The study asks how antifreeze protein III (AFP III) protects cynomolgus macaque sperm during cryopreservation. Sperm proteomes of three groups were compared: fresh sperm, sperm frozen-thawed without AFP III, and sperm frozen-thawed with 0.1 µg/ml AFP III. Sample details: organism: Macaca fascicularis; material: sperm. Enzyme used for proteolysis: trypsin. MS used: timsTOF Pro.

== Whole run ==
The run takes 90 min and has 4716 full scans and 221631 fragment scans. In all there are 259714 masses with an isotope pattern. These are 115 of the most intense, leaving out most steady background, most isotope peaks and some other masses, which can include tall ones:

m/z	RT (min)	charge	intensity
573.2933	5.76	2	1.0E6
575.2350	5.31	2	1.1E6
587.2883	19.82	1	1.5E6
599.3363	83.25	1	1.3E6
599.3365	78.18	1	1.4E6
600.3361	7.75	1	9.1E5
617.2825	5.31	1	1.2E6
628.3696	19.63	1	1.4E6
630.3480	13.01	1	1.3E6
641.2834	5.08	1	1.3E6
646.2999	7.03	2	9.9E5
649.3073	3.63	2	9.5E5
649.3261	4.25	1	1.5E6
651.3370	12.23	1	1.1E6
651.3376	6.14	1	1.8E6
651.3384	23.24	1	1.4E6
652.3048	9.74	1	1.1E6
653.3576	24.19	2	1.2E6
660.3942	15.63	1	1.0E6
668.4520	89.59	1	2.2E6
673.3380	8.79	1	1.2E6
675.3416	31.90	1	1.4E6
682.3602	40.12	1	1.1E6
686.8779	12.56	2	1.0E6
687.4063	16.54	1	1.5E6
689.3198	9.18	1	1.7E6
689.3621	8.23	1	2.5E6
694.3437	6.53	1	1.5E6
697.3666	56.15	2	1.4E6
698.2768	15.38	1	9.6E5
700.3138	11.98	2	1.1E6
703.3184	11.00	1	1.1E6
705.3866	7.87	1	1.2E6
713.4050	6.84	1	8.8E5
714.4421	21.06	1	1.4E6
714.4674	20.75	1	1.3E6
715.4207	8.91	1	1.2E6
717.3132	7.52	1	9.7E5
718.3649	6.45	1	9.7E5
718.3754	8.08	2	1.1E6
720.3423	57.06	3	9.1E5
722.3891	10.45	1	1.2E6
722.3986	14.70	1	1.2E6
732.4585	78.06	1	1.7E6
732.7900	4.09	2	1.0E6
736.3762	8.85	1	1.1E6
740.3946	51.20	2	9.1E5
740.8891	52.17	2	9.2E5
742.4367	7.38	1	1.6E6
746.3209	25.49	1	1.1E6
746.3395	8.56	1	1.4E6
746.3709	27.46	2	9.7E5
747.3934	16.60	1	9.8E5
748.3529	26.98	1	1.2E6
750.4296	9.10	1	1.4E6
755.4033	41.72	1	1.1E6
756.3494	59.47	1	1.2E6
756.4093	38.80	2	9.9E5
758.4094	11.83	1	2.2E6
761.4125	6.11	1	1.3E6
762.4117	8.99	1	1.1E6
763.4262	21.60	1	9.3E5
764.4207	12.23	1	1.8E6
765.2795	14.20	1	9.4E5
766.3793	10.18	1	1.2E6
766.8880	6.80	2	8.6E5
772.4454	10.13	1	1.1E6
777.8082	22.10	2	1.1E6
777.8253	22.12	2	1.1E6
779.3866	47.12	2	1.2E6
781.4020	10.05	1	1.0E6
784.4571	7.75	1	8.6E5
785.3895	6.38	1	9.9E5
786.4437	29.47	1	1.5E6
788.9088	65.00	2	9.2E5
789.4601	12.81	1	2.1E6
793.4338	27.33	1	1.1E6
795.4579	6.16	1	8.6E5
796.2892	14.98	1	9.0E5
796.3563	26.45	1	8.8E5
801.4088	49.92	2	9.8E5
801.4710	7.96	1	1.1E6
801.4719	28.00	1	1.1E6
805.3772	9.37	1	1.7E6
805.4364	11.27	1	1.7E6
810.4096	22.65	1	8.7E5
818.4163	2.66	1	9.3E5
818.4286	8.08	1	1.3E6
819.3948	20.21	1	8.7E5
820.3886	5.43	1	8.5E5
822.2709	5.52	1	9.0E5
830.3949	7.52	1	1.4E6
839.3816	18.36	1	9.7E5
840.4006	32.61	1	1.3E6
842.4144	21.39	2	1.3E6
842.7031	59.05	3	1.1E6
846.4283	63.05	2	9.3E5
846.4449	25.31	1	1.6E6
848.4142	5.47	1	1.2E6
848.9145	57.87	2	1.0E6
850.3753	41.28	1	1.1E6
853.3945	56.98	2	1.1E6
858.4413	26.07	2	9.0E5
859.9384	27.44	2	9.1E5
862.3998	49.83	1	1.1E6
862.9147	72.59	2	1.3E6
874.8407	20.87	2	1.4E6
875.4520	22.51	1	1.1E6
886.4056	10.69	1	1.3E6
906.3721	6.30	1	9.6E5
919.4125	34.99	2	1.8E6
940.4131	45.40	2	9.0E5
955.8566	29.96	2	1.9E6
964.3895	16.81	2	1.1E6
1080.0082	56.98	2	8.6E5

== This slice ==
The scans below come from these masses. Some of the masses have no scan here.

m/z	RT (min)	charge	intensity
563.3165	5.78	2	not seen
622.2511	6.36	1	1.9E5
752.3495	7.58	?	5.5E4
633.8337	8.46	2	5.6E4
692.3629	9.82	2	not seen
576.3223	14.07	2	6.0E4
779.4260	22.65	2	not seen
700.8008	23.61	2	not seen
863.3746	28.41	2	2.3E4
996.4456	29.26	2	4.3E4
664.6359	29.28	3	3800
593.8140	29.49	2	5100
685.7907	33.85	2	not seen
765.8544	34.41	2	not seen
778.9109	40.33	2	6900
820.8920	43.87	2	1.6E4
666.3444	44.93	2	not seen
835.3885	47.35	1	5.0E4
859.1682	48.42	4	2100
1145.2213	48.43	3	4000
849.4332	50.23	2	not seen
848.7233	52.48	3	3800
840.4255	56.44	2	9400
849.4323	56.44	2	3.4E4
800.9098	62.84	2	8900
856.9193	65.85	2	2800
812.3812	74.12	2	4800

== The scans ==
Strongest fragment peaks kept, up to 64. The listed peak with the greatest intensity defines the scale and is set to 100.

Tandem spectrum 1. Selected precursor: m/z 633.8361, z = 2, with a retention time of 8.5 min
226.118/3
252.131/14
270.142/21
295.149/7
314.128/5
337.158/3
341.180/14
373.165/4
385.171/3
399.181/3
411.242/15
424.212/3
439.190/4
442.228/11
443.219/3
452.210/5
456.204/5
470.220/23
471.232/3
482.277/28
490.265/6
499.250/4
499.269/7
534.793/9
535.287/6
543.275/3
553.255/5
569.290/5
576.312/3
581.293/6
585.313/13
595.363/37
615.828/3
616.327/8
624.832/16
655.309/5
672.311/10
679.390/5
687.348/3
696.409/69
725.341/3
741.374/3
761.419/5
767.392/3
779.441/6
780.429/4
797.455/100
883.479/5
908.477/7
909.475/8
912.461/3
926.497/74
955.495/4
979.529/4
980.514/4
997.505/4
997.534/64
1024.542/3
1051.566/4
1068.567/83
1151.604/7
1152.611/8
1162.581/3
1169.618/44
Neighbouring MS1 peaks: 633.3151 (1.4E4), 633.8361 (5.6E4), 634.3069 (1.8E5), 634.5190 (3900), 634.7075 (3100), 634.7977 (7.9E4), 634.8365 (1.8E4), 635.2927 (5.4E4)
Assigned peaks: 411.242 (y3+ +VHR), 482.277 (y4+ +A), 595.363 (y5+ +L), 696.409 (y6+ +T), 797.455 (y7+ +T), 926.497 (y8+ +E), 997.534 (y9+ +A), 499.269 (y9++), 1068.567 (y10+ +A), 534.793 (y10++), 1169.618 (y11+ +T), 585.313 (y11++), 270.142 (b3+ +PTA), 341.180 (b4+ +A), 470.220 (b5+ +E), 672.311 (b7+ +TT), 955.495 (b10+ +LAV), 295.149 (y2-NH3+), 679.390 (y6-NH3+), 779.441 (y7-H2O+), 780.429 (y7-NH3+), 908.477 (y8-H2O+), 909.475 (y8-NH3+), 979.529 (y9-H2O+), 980.514 (y9-NH3+), 490.265 (y9-H2O++), 1151.604 (y11-H2O+), 576.312 (y11-H2O++), 252.131 (b3-H2O+), 452.210 (b5-H2O+), 553.255 (b6-H2O+), 767.392 (b8-H2O+), 442.228 (a5+), 624.832 (p-H2O++), 373.165 (int(TAAE)), 1152.611 (y11-H2O+ 13C)
Possible peptides:
#1 PTAAETTLAVHR (firm)

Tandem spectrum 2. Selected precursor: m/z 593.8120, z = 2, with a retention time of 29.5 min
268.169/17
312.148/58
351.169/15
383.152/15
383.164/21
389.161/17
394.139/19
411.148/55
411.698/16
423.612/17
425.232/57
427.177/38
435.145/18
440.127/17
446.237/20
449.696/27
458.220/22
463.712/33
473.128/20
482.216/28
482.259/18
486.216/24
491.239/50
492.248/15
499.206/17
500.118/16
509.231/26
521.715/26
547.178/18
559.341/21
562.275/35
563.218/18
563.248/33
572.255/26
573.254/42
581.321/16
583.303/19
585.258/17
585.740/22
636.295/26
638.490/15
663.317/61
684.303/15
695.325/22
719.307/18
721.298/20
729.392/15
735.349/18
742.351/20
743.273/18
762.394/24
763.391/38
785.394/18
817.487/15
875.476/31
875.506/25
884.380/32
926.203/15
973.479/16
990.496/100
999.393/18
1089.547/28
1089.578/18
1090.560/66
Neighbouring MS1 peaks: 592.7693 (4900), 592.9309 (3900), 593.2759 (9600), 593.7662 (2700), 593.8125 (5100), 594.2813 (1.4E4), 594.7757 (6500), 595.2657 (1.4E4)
Assigned peaks: 491.239 (y4+), 562.275 (y5+ +A), 663.317 (y6+ +T), 762.394 (y7+ +V), 875.476 (y8+ +L), 990.496 (y9+ +D), 1089.578 (y10+ +V), 312.148 (b3+ +PVD), 425.232 (b4+ +L), 973.479 (y9-NH3+)
Possible peptides:
#1 PVDLVTATDQK (firm)

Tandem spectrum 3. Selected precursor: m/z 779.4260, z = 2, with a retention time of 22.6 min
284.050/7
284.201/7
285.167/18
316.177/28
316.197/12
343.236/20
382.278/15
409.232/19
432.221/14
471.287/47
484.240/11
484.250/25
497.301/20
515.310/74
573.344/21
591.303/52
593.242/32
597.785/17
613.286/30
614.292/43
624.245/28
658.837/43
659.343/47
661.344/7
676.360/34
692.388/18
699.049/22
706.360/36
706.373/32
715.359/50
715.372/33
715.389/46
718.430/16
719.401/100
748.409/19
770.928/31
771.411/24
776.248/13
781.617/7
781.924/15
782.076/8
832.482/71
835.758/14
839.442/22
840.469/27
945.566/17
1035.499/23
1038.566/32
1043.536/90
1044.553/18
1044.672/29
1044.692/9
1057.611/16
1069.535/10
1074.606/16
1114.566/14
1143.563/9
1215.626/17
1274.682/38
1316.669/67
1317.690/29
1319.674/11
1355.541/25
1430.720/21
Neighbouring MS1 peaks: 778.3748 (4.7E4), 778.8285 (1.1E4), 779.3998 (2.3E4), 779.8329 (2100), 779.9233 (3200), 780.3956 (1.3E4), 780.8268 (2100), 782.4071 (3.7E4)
Assigned peaks: 484.250 (y4+), 613.286 (y5+ +E), 1043.536 (y9+), 1114.566 (y10+ +A), 1215.626 (y11+ +T), 1316.669 (y12+ +T), 658.837 (y12++), 715.372 (y13++ +I), 515.310 (b5+), 719.401 (b7+ +GF), 832.482 (b8+ +I), 945.566 (b9+ +I), 1074.606 (b10+ +E), 1274.682 (b12+ +AE), 706.373 (b13++ +H), 497.301 (b5-H2O+), 659.343 (y12++ 13C)
Possible peptides:
#1 KITTAGFIIEAEHK (firm)

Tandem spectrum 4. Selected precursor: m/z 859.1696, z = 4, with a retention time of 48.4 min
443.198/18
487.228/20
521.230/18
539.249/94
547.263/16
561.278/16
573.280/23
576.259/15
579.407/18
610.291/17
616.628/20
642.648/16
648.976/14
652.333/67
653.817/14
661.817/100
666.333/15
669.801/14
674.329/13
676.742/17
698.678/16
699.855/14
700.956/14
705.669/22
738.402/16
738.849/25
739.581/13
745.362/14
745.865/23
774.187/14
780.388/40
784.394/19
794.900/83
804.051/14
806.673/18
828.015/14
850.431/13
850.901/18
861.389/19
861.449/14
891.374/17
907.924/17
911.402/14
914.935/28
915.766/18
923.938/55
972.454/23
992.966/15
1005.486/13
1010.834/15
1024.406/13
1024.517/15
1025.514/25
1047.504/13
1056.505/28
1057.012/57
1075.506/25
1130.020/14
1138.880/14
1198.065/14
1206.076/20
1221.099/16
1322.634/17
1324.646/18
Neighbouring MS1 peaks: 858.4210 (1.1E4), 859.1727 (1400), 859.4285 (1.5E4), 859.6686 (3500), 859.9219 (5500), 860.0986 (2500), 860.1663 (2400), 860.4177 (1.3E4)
Assigned peaks: 539.249 (y5+), 652.333 (y6+ +L), 780.388 (y7+ +Q), 1024.517 (y9+ +PF), 1322.634 (y12+ +PSN), 661.817 (y12++), 745.865 (y14++ +PA), 738.849 (b15++), 923.938 (b18++ +IQE), 972.454 (b19++ +P), 1056.505 (b21++ +PA), 1206.076 (y23-NH3++), 850.901 (b17-NH3++), 914.935 (b18-H2O++), 1047.504 (b21-H2O++), 1057.012 (b21++ 13C)
Possible peptides:
#1 QASTPTSVPHTPQGSIQEPPAPSNPFQLPTQGH (good)

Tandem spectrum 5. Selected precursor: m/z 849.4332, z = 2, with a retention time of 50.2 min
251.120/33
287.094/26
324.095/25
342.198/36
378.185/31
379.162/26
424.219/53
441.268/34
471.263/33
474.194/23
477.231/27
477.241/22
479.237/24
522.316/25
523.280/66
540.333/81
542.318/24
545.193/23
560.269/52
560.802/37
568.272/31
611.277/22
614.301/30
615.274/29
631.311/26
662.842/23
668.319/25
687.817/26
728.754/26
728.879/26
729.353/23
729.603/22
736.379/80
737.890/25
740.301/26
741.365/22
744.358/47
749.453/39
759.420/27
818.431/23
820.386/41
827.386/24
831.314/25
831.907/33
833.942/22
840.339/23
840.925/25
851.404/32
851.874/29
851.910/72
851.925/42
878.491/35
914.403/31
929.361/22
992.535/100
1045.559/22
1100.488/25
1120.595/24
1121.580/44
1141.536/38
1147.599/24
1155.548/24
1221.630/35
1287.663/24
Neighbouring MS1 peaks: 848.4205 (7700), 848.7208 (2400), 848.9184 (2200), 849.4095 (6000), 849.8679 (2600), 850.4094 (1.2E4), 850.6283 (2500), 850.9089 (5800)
Assigned peaks: 424.219 (y3+ +YNK), 523.280 (y4+ +V), 749.453 (y6+ +LL), 878.491 (y7+ +E), 992.535 (y8+ +N), 1120.595 (y9+ +Q), 560.802 (y9++), 1221.630 (y10+ +T), 477.231 (b4+), 820.386 (b7+ +TQN), 560.269 (b5-H2O+), 840.925 (p-NH3++)
Possible peptides:
#1 DIFTTQNELLVYNK (firm)

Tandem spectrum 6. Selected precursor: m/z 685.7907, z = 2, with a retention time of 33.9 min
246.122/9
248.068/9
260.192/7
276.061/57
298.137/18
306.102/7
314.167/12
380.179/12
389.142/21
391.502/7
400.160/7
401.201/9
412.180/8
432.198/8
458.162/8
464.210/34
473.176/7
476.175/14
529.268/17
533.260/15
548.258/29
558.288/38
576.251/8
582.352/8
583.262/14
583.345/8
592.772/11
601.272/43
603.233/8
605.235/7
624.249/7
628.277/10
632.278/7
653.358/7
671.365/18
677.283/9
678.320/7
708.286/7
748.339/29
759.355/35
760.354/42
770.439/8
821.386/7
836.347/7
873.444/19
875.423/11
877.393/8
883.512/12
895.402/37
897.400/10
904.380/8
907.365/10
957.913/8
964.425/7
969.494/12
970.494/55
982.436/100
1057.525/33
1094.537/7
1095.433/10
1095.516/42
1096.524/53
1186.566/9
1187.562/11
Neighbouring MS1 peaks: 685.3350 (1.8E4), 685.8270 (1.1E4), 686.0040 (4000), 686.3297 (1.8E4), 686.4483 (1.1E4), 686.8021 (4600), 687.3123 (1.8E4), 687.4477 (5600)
Assigned peaks: 464.210 (y4+), 601.272 (y5+ +H), 748.339 (y6+ +F), 895.402 (y7+ +F), 982.436 (y8+ +S), 1095.516 (y9+ +I), 548.258 (y9++), 628.277 (y10++ +C(+57.02)), 276.061 (b2+ +DC(+57.02)), 389.142 (b3+ +I), 476.175 (b4+ +S), 907.365 (b7+ +FFH), 1095.433 (b9+ +GM), 583.262 (y5-H2O+), 877.393 (y7-H2O+), 964.425 (y8-H2O+), 458.162 (b4-H2O+), 605.235 (b5-H2O+), 248.068 (a2+), 677.283 (p-NH3++), 432.198 (int(FFH)), 1096.524 (y9+ 13C)
Possible peptides:
#1 DC(+57.02)ISFFHGMEK (firm)

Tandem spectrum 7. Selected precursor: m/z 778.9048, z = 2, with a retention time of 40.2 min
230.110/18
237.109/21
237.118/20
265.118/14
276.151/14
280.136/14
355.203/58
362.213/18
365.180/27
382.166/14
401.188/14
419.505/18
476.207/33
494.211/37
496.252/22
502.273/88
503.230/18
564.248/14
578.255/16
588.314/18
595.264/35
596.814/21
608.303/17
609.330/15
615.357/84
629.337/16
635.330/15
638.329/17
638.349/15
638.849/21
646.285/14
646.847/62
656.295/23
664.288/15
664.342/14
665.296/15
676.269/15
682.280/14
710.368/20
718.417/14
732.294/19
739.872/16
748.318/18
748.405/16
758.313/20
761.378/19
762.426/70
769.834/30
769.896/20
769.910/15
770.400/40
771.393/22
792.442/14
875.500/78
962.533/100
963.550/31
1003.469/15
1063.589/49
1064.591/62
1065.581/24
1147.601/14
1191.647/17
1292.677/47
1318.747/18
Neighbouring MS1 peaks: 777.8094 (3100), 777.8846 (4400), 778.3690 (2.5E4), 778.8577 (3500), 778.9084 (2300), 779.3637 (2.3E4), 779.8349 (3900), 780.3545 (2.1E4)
Assigned peaks: 355.203 (y3+ +HAK), 502.273 (y4+ +F), 615.357 (y5+ +L), 762.426 (y6+ +F), 875.500 (y7+ +I), 962.533 (y8+ +S), 1063.589 (y9+ +T), 1191.647 (y10+ +Q), 1292.677 (y11+ +T), 646.847 (y11++), 265.118 (b2+ +TY), 494.211 (b4+ +TQ), 595.264 (b5+ +T), 638.349 (y11-NH3++), 476.207 (b4-H2O+), 578.255 (b5-NH3+), 664.288 (b6-H2O+), 237.118 (a2+), 769.910 (p-H2O++), 770.400 (p-NH3++), 230.110 (int(TQ)), 638.849 (y11-NH3++ 13C), 1064.591 (y9+ 13C)
Possible peptides:
#1 TYTQTSIFLFHAK (firm)

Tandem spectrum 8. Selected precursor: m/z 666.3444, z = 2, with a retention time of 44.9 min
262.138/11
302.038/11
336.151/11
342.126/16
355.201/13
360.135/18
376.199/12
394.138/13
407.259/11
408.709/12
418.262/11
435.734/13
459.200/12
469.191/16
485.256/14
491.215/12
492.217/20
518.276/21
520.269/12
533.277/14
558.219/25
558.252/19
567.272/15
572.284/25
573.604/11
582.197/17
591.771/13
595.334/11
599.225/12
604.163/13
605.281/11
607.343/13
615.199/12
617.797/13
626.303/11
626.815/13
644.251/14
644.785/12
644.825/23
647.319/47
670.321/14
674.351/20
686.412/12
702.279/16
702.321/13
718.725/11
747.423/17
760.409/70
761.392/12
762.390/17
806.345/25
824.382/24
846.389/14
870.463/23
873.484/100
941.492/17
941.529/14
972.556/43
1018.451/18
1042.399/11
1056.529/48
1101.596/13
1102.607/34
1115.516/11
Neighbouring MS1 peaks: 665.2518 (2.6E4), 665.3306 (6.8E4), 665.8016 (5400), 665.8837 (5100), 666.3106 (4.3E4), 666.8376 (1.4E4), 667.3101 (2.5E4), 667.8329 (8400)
Assigned peaks: 518.276 (y4+), 647.319 (y5+ +E), 760.409 (y6+ +L), 873.484 (y7+ +L), 972.556 (y8+ +V), 1101.596 (y9+ +E), 360.135 (b3+ +TEE), 459.200 (b4+ +V), 572.284 (b5+ +L), 1056.529 (b9+), 342.126 (b3-H2O+), 485.256 (int(LLEE))
Possible peptides:
#1 TEEVLLEEIEK (firm)

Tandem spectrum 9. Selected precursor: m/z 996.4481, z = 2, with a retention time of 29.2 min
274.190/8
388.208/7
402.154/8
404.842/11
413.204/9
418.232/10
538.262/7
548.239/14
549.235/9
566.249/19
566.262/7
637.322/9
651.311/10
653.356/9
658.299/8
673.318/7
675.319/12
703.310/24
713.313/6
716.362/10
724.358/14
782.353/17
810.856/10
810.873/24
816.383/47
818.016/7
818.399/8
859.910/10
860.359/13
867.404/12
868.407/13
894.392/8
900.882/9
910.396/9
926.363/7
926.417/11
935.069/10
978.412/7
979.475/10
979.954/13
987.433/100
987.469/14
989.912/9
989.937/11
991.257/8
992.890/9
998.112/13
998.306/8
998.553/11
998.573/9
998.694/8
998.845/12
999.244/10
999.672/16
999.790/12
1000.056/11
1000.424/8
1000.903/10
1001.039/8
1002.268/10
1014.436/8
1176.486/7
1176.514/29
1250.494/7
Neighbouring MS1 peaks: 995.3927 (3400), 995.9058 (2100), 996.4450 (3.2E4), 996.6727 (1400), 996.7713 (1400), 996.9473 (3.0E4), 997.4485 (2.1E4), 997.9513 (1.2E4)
Assigned peaks: 274.190 (y2+ +VR), 637.322 (y5+ +SFE), 724.358 (y6+ +S), 926.417 (y8+ +SD), 1176.514 (y10+ +YS), 782.353 (y13++ +HHI), 810.873 (y14++ +G), 867.404 (y15++ +L), 566.262 (b5+), 703.310 (b6+ +H), 816.383 (b7+ +I), 979.475 (b8+ +Y), 548.239 (b5-H2O+), 538.262 (a5+), 675.319 (a6+), 987.469 (p-H2O++), 388.208 (int(HHI))
Possible peptides:
#1 EELGHHIYSSDSSFEVR (firm)

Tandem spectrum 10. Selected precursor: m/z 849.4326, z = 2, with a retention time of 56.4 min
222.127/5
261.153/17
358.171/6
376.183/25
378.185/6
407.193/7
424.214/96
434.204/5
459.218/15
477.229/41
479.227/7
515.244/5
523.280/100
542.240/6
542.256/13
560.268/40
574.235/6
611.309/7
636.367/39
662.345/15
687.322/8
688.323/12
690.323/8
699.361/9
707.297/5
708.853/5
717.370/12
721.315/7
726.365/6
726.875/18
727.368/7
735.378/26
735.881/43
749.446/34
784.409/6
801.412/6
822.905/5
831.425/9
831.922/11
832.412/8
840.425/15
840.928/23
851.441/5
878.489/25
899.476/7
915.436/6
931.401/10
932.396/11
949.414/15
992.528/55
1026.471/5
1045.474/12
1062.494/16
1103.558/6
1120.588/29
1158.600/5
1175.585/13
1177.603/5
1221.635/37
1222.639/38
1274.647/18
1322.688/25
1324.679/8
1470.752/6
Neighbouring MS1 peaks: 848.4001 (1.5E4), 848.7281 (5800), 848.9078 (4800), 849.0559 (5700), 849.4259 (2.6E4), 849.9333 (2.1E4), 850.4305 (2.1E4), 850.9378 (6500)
Same precursor as scan 5, but 6 min later. Recurring here: scan 5's b4+, y3+, y4+, y6+, y7+, y8+, y9+ and y10+.
Assigned peaks: 261.153 (y2+ +NK), 424.214 (y3+ +Y), 523.280 (y4+ +V), 636.367 (y5+ +L), 749.446 (y6+ +L), 878.489 (y7+ +E), 992.528 (y8+ +N), 1120.588 (y9+ +Q), 1221.635 (y10+ +T), 1322.688 (y11+ +T), 735.378 (y12++ +F), 376.183 (b3+ +DIF), 477.229 (b4+ +T), 949.414 (b8+), 1062.494 (b9+ +L), 1175.585 (b10+ +L), 1274.647 (b11+ +V), 407.193 (y3-NH3+), 1103.558 (y9-NH3+), 726.365 (y12-H2O++), 358.171 (b3-H2O+), 459.218 (b4-H2O+), 560.268 (b5-H2O+), 688.323 (b6-H2O+), 931.401 (b8-H2O+), 932.396 (b8-NH3+), 1045.474 (b9-NH3+), 840.425 (p-H2O++), 735.881 (y12++ 13C), 840.928 (p-H2O++ 13C), 1222.639 (y10+ 13C)
Possible peptides:
#1 DIFTTQNELLVYNK (firm)

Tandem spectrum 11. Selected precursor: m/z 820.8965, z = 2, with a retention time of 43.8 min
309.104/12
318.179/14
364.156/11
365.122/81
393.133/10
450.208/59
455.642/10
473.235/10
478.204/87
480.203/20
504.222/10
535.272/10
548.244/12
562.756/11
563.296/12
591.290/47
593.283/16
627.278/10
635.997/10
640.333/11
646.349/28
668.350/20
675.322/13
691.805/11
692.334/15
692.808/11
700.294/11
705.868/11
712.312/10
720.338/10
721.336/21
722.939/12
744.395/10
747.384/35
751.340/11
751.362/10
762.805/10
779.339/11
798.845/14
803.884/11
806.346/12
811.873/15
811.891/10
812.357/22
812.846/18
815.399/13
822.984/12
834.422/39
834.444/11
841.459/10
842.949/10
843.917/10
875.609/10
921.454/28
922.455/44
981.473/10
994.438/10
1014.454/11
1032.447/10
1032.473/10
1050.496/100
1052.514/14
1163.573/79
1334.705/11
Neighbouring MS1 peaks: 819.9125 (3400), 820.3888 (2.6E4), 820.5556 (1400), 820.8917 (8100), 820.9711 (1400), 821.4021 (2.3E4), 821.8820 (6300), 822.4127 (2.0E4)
Assigned peaks: 646.349 (y5+), 747.384 (y6+ +T), 834.422 (y7+ +S), 921.454 (y8+ +S), 1050.496 (y9+ +E), 1163.573 (y10+ +I), 365.122 (b3+ +C(+57.02)FG), 478.204 (b4+ +L), 591.290 (b5+ +I), 720.338 (b6+ +E), 1032.473 (y9-H2O+), 450.208 (a4+), 563.296 (a5+), 692.334 (a6+), 811.891 (p-H2O++), 318.179 (int(FGL))
Possible peptides:
#1 C(+57.02)FGLIESSTLEQTR (good)

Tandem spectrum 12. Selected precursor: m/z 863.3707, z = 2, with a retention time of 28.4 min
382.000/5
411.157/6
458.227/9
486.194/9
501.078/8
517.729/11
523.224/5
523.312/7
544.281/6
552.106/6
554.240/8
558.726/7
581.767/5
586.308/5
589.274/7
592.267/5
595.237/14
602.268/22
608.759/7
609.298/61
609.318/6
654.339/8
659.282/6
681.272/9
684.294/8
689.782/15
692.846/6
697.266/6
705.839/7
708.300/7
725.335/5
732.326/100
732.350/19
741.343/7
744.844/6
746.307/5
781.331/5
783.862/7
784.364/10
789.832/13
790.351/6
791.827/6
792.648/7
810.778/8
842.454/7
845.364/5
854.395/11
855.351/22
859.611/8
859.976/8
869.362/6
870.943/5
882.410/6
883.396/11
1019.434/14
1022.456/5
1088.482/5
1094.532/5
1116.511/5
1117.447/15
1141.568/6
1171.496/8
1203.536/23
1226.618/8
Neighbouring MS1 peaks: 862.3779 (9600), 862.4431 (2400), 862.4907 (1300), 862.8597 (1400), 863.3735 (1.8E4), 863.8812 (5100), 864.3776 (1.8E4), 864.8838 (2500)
Assigned peaks: 609.298 (y5+), 882.410 (y8+ +SAD), 1019.434 (y9+ +H), 1203.536 (y11+ +PS), 602.268 (y11++), 732.326 (y13++ +PY), 789.832 (y14++ +D), 523.224 (b4+), 1117.447 (b10+), 592.267 (y5-NH3+), 1088.482 (y10-H2O+), 781.331 (b14-H2O++), 411.157 (int(HSAD)), 595.237 (int(PSHSAD))
Possible peptides:
#1 FDPYPSHSADPYMAK (tentative)

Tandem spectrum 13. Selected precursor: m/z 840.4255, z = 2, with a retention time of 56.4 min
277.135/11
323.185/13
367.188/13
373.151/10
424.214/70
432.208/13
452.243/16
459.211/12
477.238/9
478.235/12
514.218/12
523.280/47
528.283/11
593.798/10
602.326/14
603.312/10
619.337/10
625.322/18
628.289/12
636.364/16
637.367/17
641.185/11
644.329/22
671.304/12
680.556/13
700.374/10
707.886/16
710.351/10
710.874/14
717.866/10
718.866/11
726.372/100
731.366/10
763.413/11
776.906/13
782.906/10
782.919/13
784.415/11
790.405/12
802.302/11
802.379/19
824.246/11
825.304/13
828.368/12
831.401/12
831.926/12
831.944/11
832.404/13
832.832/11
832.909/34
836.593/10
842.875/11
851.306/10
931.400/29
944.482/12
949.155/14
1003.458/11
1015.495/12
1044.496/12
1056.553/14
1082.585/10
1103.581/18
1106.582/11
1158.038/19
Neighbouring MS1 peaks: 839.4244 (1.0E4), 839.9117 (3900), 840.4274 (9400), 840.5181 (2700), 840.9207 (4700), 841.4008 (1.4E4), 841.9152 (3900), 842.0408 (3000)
Relative to scan 10, this peptide measures about 18.01 Da lighter. Shared peaks include scan 10's b4+, y3+, y4+ and y5+. Moved by the same mass, divided by the ion's charge: that scan's b8+ to 931.400, b9+ to 1044.496, y12++ to 726.372.
Assigned peaks: 424.214 (y3+ +YNK), 523.280 (y4+ +V), 636.364 (y5+ +L), 602.326 (y10++), 726.372 (y12++ +FT), 782.919 (y13++ +I), 477.238 (b4+), 802.379 (b7+ +T(-18.01)QN), 931.400 (b8+ +E), 1044.496 (b9+ +L), 619.337 (y5-NH3+), 1103.581 (y9-NH3+), 593.798 (y10-NH3++), 644.329 (y11-NH3++), 717.866 (y12-NH3++), 671.304 (b6-NH3+), 831.926 (p-NH3++)
Possible peptides:
#1 DIFTT(-18.01)QNELLVYNK (tentative)
#2 DIFT(-18.01)TQNELLVYNK (speculative)

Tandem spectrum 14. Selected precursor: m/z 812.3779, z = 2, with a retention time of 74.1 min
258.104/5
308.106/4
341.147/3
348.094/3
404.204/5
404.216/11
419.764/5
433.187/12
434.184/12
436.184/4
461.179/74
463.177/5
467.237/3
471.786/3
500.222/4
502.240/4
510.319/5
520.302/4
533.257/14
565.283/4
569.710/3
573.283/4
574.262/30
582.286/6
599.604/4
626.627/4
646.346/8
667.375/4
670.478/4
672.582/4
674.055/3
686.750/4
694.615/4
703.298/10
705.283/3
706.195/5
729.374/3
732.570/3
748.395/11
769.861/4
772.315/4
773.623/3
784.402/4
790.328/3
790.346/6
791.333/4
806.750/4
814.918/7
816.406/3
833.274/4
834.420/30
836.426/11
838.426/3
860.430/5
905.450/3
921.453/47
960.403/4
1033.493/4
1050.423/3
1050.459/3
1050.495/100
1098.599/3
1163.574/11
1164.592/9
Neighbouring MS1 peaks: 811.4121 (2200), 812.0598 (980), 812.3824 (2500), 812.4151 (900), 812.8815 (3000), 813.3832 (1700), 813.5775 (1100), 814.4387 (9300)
Assigned peaks: 404.216 (y3+ +QTR), 533.257 (y4+ +E), 646.346 (y5+ +L), 834.420 (y7+ +ST), 921.453 (y8+ +S), 1050.495 (y9+ +E), 1163.574 (y10+ +I), 582.286 (y10++), 348.094 (b3+ +C(+39.99)FG), 461.179 (b4+ +L), 574.262 (b5+ +I), 703.298 (b6+ +E), 790.328 (b7+ +S), 729.374 (y6-H2O+), 816.406 (y7-H2O+), 573.283 (y10-H2O++), 960.403 (b9-H2O+), 433.187 (a4+), 258.104 (int(EQ))
Possible peptides:
#1 C(+39.99)FGLIESSTLEQTR (speculative)

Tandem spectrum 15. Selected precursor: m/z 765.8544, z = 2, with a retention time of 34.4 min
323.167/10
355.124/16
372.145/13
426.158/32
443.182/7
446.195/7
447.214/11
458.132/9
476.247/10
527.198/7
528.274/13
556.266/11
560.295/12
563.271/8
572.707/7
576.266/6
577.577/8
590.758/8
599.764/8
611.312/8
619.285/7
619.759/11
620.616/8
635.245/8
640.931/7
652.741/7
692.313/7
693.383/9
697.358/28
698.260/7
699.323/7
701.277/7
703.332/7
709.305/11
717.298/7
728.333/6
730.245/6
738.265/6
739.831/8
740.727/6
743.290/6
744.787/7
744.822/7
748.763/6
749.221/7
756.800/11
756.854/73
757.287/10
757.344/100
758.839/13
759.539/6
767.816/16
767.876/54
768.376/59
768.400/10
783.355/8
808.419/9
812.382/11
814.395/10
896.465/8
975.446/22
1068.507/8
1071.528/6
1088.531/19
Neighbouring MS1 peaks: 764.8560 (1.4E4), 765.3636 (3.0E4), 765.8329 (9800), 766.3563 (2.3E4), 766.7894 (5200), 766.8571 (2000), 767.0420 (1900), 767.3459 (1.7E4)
Assigned peaks: 447.214 (y4+), 560.295 (y5+ +I), 697.358 (y6+ +H), 812.382 (y7+ +D), 975.446 (y8+ +Y), 1088.531 (y9+ +I), 372.145 (b4+), 443.182 (b5+ +A), 556.266 (b6+ +I), 599.764 (b11++), 355.124 (b4-NH3+), 426.158 (b5-NH3+), 590.758 (b11-H2O++), 528.274 (a6+), 756.854 (p-H2O++), 757.344 (p-NH3++)
Possible peptides:
#1 QGADAIYDHINEGK (firm)

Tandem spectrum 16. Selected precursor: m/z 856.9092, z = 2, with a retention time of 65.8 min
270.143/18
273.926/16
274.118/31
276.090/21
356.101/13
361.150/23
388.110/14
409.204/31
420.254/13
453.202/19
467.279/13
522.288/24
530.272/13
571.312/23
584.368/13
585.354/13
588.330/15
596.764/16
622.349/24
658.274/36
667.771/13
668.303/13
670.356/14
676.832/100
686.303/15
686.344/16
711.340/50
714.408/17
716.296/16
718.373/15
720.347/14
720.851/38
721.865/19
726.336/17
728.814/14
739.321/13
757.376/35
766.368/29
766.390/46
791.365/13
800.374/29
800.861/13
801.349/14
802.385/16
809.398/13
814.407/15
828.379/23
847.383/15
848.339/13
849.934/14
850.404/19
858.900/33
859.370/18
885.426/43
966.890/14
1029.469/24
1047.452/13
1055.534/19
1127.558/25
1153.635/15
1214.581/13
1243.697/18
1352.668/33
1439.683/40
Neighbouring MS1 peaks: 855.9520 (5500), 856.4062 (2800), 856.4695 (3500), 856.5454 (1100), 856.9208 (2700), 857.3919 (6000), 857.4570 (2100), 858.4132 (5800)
Assigned peaks: 409.204 (y3+ +FDK), 522.288 (y4+ +L), 814.407 (y6+ +EY), 885.426 (y7+ +A), 1055.534 (y9+ +GL), 1352.668 (y12+ +PEA), 676.832 (y12++), 1439.683 (y13+ +S), 720.347 (y13++), 800.374 (y14++ +C(+57.02)), 274.118 (b2+ +IC(+57.02)), 361.150 (b3+ +S), 658.274 (b6+ +PEA), 828.379 (b8+ +GL), 711.340 (y13-H2O++), 791.365 (y14-H2O++)
Possible peptides:
#1 IC(+57.02)SPEAGLAEYLFDK (firm)

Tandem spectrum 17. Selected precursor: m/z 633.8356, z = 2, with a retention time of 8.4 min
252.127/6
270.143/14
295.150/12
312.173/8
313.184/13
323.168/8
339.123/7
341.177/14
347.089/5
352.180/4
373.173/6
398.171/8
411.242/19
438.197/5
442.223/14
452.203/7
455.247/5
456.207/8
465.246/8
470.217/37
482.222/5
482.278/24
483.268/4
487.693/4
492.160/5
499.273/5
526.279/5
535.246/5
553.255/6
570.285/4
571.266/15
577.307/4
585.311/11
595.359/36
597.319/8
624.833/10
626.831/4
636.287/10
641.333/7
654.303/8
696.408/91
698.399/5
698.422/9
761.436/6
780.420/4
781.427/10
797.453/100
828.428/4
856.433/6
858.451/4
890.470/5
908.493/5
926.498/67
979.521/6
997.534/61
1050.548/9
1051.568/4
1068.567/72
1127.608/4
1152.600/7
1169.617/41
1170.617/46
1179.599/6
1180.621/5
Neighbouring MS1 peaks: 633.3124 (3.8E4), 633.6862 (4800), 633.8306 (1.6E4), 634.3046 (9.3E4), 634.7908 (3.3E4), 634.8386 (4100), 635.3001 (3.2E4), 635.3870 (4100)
The same precursor as scan 1 and at about the same time. The peaks in common include that scan's y6+, y7+, y8+, y9+, y9++, y10+, y11+ and y11++.
Assigned peaks: 312.173 (y2+ +HR), 411.242 (y3+ +V), 482.278 (y4+ +A), 595.359 (y5+ +L), 696.408 (y6+ +T), 797.453 (y7+ +T), 926.498 (y8+ +E), 997.534 (y9+ +A), 499.273 (y9++), 1068.567 (y10+ +A), 1169.617 (y11+ +T), 585.311 (y11++), 270.143 (b3+ +PTA), 341.177 (b4+ +A), 470.217 (b5+ +E), 571.266 (b6+ +T), 856.433 (b9+ +TLA), 295.150 (y2-NH3+), 465.246 (y4-NH3+), 780.420 (y7-NH3+), 908.493 (y8-H2O+), 979.521 (y9-H2O+), 1050.548 (y10-H2O+), 526.279 (y10-NH3++), 1152.600 (y11-NH3+), 252.127 (b3-H2O+), 323.168 (b4-H2O+), 452.203 (b5-H2O+), 553.255 (b6-H2O+), 654.303 (b7-H2O+), 313.184 (a4+), 442.223 (a5+), 624.833 (p-H2O++), 1170.617 (y11+ 13C)
Possible peptides:
#1 PTAAETTLAVHR (firm)

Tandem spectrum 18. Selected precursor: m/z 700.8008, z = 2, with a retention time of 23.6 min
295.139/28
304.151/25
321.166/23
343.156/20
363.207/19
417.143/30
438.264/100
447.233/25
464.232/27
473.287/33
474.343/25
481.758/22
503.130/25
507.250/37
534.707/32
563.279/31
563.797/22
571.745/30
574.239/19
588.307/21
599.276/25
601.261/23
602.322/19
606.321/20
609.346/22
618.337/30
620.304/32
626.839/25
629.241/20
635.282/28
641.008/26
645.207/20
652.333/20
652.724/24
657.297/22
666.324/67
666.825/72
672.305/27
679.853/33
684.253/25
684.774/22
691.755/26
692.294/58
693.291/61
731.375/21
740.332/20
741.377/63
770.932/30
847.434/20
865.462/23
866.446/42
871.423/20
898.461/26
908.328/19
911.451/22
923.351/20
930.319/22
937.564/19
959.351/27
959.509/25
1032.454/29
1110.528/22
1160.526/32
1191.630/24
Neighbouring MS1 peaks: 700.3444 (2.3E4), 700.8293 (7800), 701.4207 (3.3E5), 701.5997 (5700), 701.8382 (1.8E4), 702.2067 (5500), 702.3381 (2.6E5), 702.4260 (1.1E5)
Assigned peaks: 609.346 (y5+), 866.446 (y7+ +QE), 645.207 (b5-H2O+), 692.294 (p-NH3++)
Possible peptides:
#1 C(+57.02)MQDQEHPSIR (tentative)

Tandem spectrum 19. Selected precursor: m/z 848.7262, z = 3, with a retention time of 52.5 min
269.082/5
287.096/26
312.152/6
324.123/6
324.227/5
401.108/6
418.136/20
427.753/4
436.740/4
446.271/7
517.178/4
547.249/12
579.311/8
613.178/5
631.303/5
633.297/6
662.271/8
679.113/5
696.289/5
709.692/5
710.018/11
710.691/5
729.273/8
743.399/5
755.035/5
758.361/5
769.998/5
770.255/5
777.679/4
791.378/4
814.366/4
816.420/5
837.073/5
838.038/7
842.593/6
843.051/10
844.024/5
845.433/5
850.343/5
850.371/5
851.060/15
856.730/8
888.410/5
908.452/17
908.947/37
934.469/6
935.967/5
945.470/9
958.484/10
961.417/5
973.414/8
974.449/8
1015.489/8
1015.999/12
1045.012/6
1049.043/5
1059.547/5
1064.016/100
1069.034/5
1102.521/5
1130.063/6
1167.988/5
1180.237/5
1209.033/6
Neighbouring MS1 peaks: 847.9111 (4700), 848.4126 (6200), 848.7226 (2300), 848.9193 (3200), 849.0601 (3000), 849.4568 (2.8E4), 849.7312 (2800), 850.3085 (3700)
Assigned peaks: 446.271 (y3+ +WLK), 436.740 (y7++), 816.420 (y14++), 908.452 (y16++ +PS), 1015.489 (y18++ +DV), 1064.016 (y19++ +P), 791.378 (y21+++ +NM), 287.096 (b3+ +DGN), 418.136 (b4+ +M), 729.273 (b7+ +PDV), 269.082 (b3-H2O+), 401.108 (b4-NH3+), 613.178 (b6-NH3+), 843.051 (p-NH3+++), 312.152 (int(PDV)), 908.947 (y16++ 13C), 1015.999 (y18++ 13C)
Possible peptides:
#1 DGNMPDVPSHPQDPQGPSLEWLK (good)

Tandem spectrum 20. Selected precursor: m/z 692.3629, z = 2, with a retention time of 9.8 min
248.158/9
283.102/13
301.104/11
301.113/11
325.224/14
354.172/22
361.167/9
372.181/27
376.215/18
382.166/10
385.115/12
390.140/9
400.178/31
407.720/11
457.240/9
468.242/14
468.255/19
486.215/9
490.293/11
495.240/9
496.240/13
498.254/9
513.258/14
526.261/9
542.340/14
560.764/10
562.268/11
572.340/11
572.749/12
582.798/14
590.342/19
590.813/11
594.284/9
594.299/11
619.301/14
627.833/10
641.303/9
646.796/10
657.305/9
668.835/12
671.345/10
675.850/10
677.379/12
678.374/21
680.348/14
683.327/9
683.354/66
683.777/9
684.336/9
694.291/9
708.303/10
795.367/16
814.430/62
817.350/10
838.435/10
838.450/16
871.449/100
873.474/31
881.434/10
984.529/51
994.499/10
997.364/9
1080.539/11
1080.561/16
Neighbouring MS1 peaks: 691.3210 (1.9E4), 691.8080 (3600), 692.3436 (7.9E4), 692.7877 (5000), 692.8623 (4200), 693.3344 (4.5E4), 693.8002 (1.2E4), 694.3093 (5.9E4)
Assigned peaks: 248.158 (y2+ +TK), 376.215 (y4+ +AG), 590.342 (y6+ +TI), 677.379 (y7+ +S), 814.430 (y8+ +H), 407.720 (y8++), 871.449 (y9+ +G), 984.529 (y10+ +L), 627.833 (y13++ +GNV), 301.113 (b3+ +EGN), 400.178 (b4+ +V), 513.258 (b5+ +L), 354.172 (b7++ +GH), 619.301 (b13++), 572.340 (y6-H2O+), 590.813 (y12-NH3++), 283.102 (b3-H2O+), 382.166 (b4-H2O+), 495.240 (b5-H2O+), 496.240 (b5-NH3+), 372.181 (a4+), 683.354 (p-H2O++)
Possible peptides:
#1 EGNVLGHSTIAGTK (firm)

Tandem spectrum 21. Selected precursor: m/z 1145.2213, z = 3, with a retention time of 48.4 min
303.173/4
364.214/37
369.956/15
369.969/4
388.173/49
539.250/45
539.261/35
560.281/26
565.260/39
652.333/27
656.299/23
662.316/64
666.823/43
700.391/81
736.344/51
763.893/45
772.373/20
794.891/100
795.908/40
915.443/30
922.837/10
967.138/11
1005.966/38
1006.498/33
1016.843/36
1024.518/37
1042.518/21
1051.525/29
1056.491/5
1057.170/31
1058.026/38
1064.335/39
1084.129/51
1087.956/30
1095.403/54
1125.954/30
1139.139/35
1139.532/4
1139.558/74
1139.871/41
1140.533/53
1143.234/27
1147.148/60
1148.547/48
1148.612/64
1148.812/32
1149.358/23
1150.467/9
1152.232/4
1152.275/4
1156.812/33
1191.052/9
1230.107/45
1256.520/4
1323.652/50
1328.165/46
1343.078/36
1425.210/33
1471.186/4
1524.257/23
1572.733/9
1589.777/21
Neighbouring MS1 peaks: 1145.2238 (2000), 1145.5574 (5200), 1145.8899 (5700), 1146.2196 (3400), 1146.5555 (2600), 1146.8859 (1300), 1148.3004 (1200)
The same neutral mass as scan 4, at another charge and at about the same time. The peaks in common include scan 4's b21++, y5+, y6+ and y9+.
Assigned peaks: 539.261 (y5+), 652.333 (y6+ +L), 1024.518 (y9+ +PFQ), 1051.525 (y20++), 388.173 (b4+), 772.373 (b8+), 1006.498 (b10+ +PH), 666.823 (b13++ +TPQ), 1589.777 (b16+ +GSI), 1056.491 (b21++), 1148.547 (b23++ +PS), 1042.518 (y20-H2O++), 656.299 (b7-NH3+), 1572.733 (b16-NH3+), 915.443 (b18-NH3++), 1139.558 (p-NH3+++)
Possible peptides:
#1 QASTPTSVPHTPQGSIQEPPAPSNPFQLPTQGH (good)

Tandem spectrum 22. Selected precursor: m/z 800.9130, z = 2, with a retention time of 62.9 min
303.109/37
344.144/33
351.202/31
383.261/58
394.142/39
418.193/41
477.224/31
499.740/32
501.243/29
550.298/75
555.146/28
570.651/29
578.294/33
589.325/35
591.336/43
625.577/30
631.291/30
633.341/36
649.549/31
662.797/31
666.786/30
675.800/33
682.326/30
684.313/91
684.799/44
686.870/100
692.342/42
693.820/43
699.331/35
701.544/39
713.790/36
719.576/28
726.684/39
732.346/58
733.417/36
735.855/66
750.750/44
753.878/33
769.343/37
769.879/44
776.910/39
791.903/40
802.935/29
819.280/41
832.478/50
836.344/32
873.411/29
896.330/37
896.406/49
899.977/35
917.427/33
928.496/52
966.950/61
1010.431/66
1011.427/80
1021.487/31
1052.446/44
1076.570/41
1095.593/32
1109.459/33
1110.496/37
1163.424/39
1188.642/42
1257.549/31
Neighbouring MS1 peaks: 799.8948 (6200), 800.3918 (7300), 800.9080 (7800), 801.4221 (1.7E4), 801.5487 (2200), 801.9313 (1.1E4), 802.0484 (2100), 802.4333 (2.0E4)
Assigned peaks: 733.417 (y7+), 832.478 (y8+ +V), 1188.642 (y11+ +LQD), 686.870 (y13++ +SP), 769.343 (b7+), 791.903 (p-H2O++)
Possible peptides:
#1 PMSPLQDVSTIIGSR (fair)

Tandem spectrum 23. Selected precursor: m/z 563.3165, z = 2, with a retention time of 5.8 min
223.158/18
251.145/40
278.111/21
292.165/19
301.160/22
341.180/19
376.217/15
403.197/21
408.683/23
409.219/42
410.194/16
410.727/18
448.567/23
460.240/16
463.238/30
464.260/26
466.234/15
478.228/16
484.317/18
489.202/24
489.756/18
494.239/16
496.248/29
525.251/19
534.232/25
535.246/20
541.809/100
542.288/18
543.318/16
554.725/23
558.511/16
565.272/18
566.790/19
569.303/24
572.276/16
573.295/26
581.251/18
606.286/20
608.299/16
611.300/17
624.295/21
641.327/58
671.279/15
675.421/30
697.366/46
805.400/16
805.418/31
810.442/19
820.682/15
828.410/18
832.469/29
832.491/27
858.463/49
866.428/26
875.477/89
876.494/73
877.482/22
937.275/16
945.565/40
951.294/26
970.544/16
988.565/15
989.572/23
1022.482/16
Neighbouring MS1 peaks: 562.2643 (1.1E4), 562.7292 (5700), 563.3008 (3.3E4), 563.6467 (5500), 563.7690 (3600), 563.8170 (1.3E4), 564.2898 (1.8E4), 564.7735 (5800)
Assigned peaks: 875.477 (y8+), 988.565 (y9+ +L), 409.219 (b4+), 496.248 (b5+ +S), 858.463 (y8-NH3+), 805.418 (b8-H2O+), 223.158 (a2+)
Possible peptides:
#1 HLSASQKALK(+43.01) (speculative)
#2 HLSASQK(+43.01)ALK (speculative)

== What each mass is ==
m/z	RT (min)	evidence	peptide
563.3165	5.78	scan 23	HLSASQKALK(+43.01) (only a guess)
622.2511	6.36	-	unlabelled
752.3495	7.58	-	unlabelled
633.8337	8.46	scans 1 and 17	PTAAETTLAVHR
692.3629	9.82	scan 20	EGNVLGHSTIAGTK
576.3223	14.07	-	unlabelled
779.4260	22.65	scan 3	KITTAGFIIEAEHK
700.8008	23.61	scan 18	C(+57.02)MQDQEHPSIR (only a guess)
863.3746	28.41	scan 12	FDPYPSHSADPYMAK (uncertain)
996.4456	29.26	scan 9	EELGHHIYSSDSSFEVR
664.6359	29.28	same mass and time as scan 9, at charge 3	EELGHHIYSSDSSFEVR
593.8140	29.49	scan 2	PVDLVTATDQK
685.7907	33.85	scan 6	DC(+57.02)ISFFHGMEK
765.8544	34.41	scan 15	QGADAIYDHINEGK
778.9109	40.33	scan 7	TYTQTSIFLFHAK
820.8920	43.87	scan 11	C(+57.02)FGLIESSTLEQTR
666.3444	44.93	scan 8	TEEVLLEEIEK
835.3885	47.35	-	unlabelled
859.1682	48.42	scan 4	QASTPTSVPHTPQGSIQEPPAPSNPFQLPTQGH
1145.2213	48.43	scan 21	QASTPTSVPHTPQGSIQEPPAPSNPFQLPTQGH
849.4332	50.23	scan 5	DIFTTQNELLVYNK
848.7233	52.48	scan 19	DGNMPDVPSHPQDPQGPSLEWLK
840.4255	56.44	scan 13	DIFTT(-18.01)QNELLVYNK (uncertain)
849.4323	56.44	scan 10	DIFTTQNELLVYNK
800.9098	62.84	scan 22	PMSPLQDVSTIIGSR (uncertain)
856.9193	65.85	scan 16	IC(+57.02)SPEAGLAEYLFDK
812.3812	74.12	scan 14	C(+39.99)FGLIESSTLEQTR (only a guess)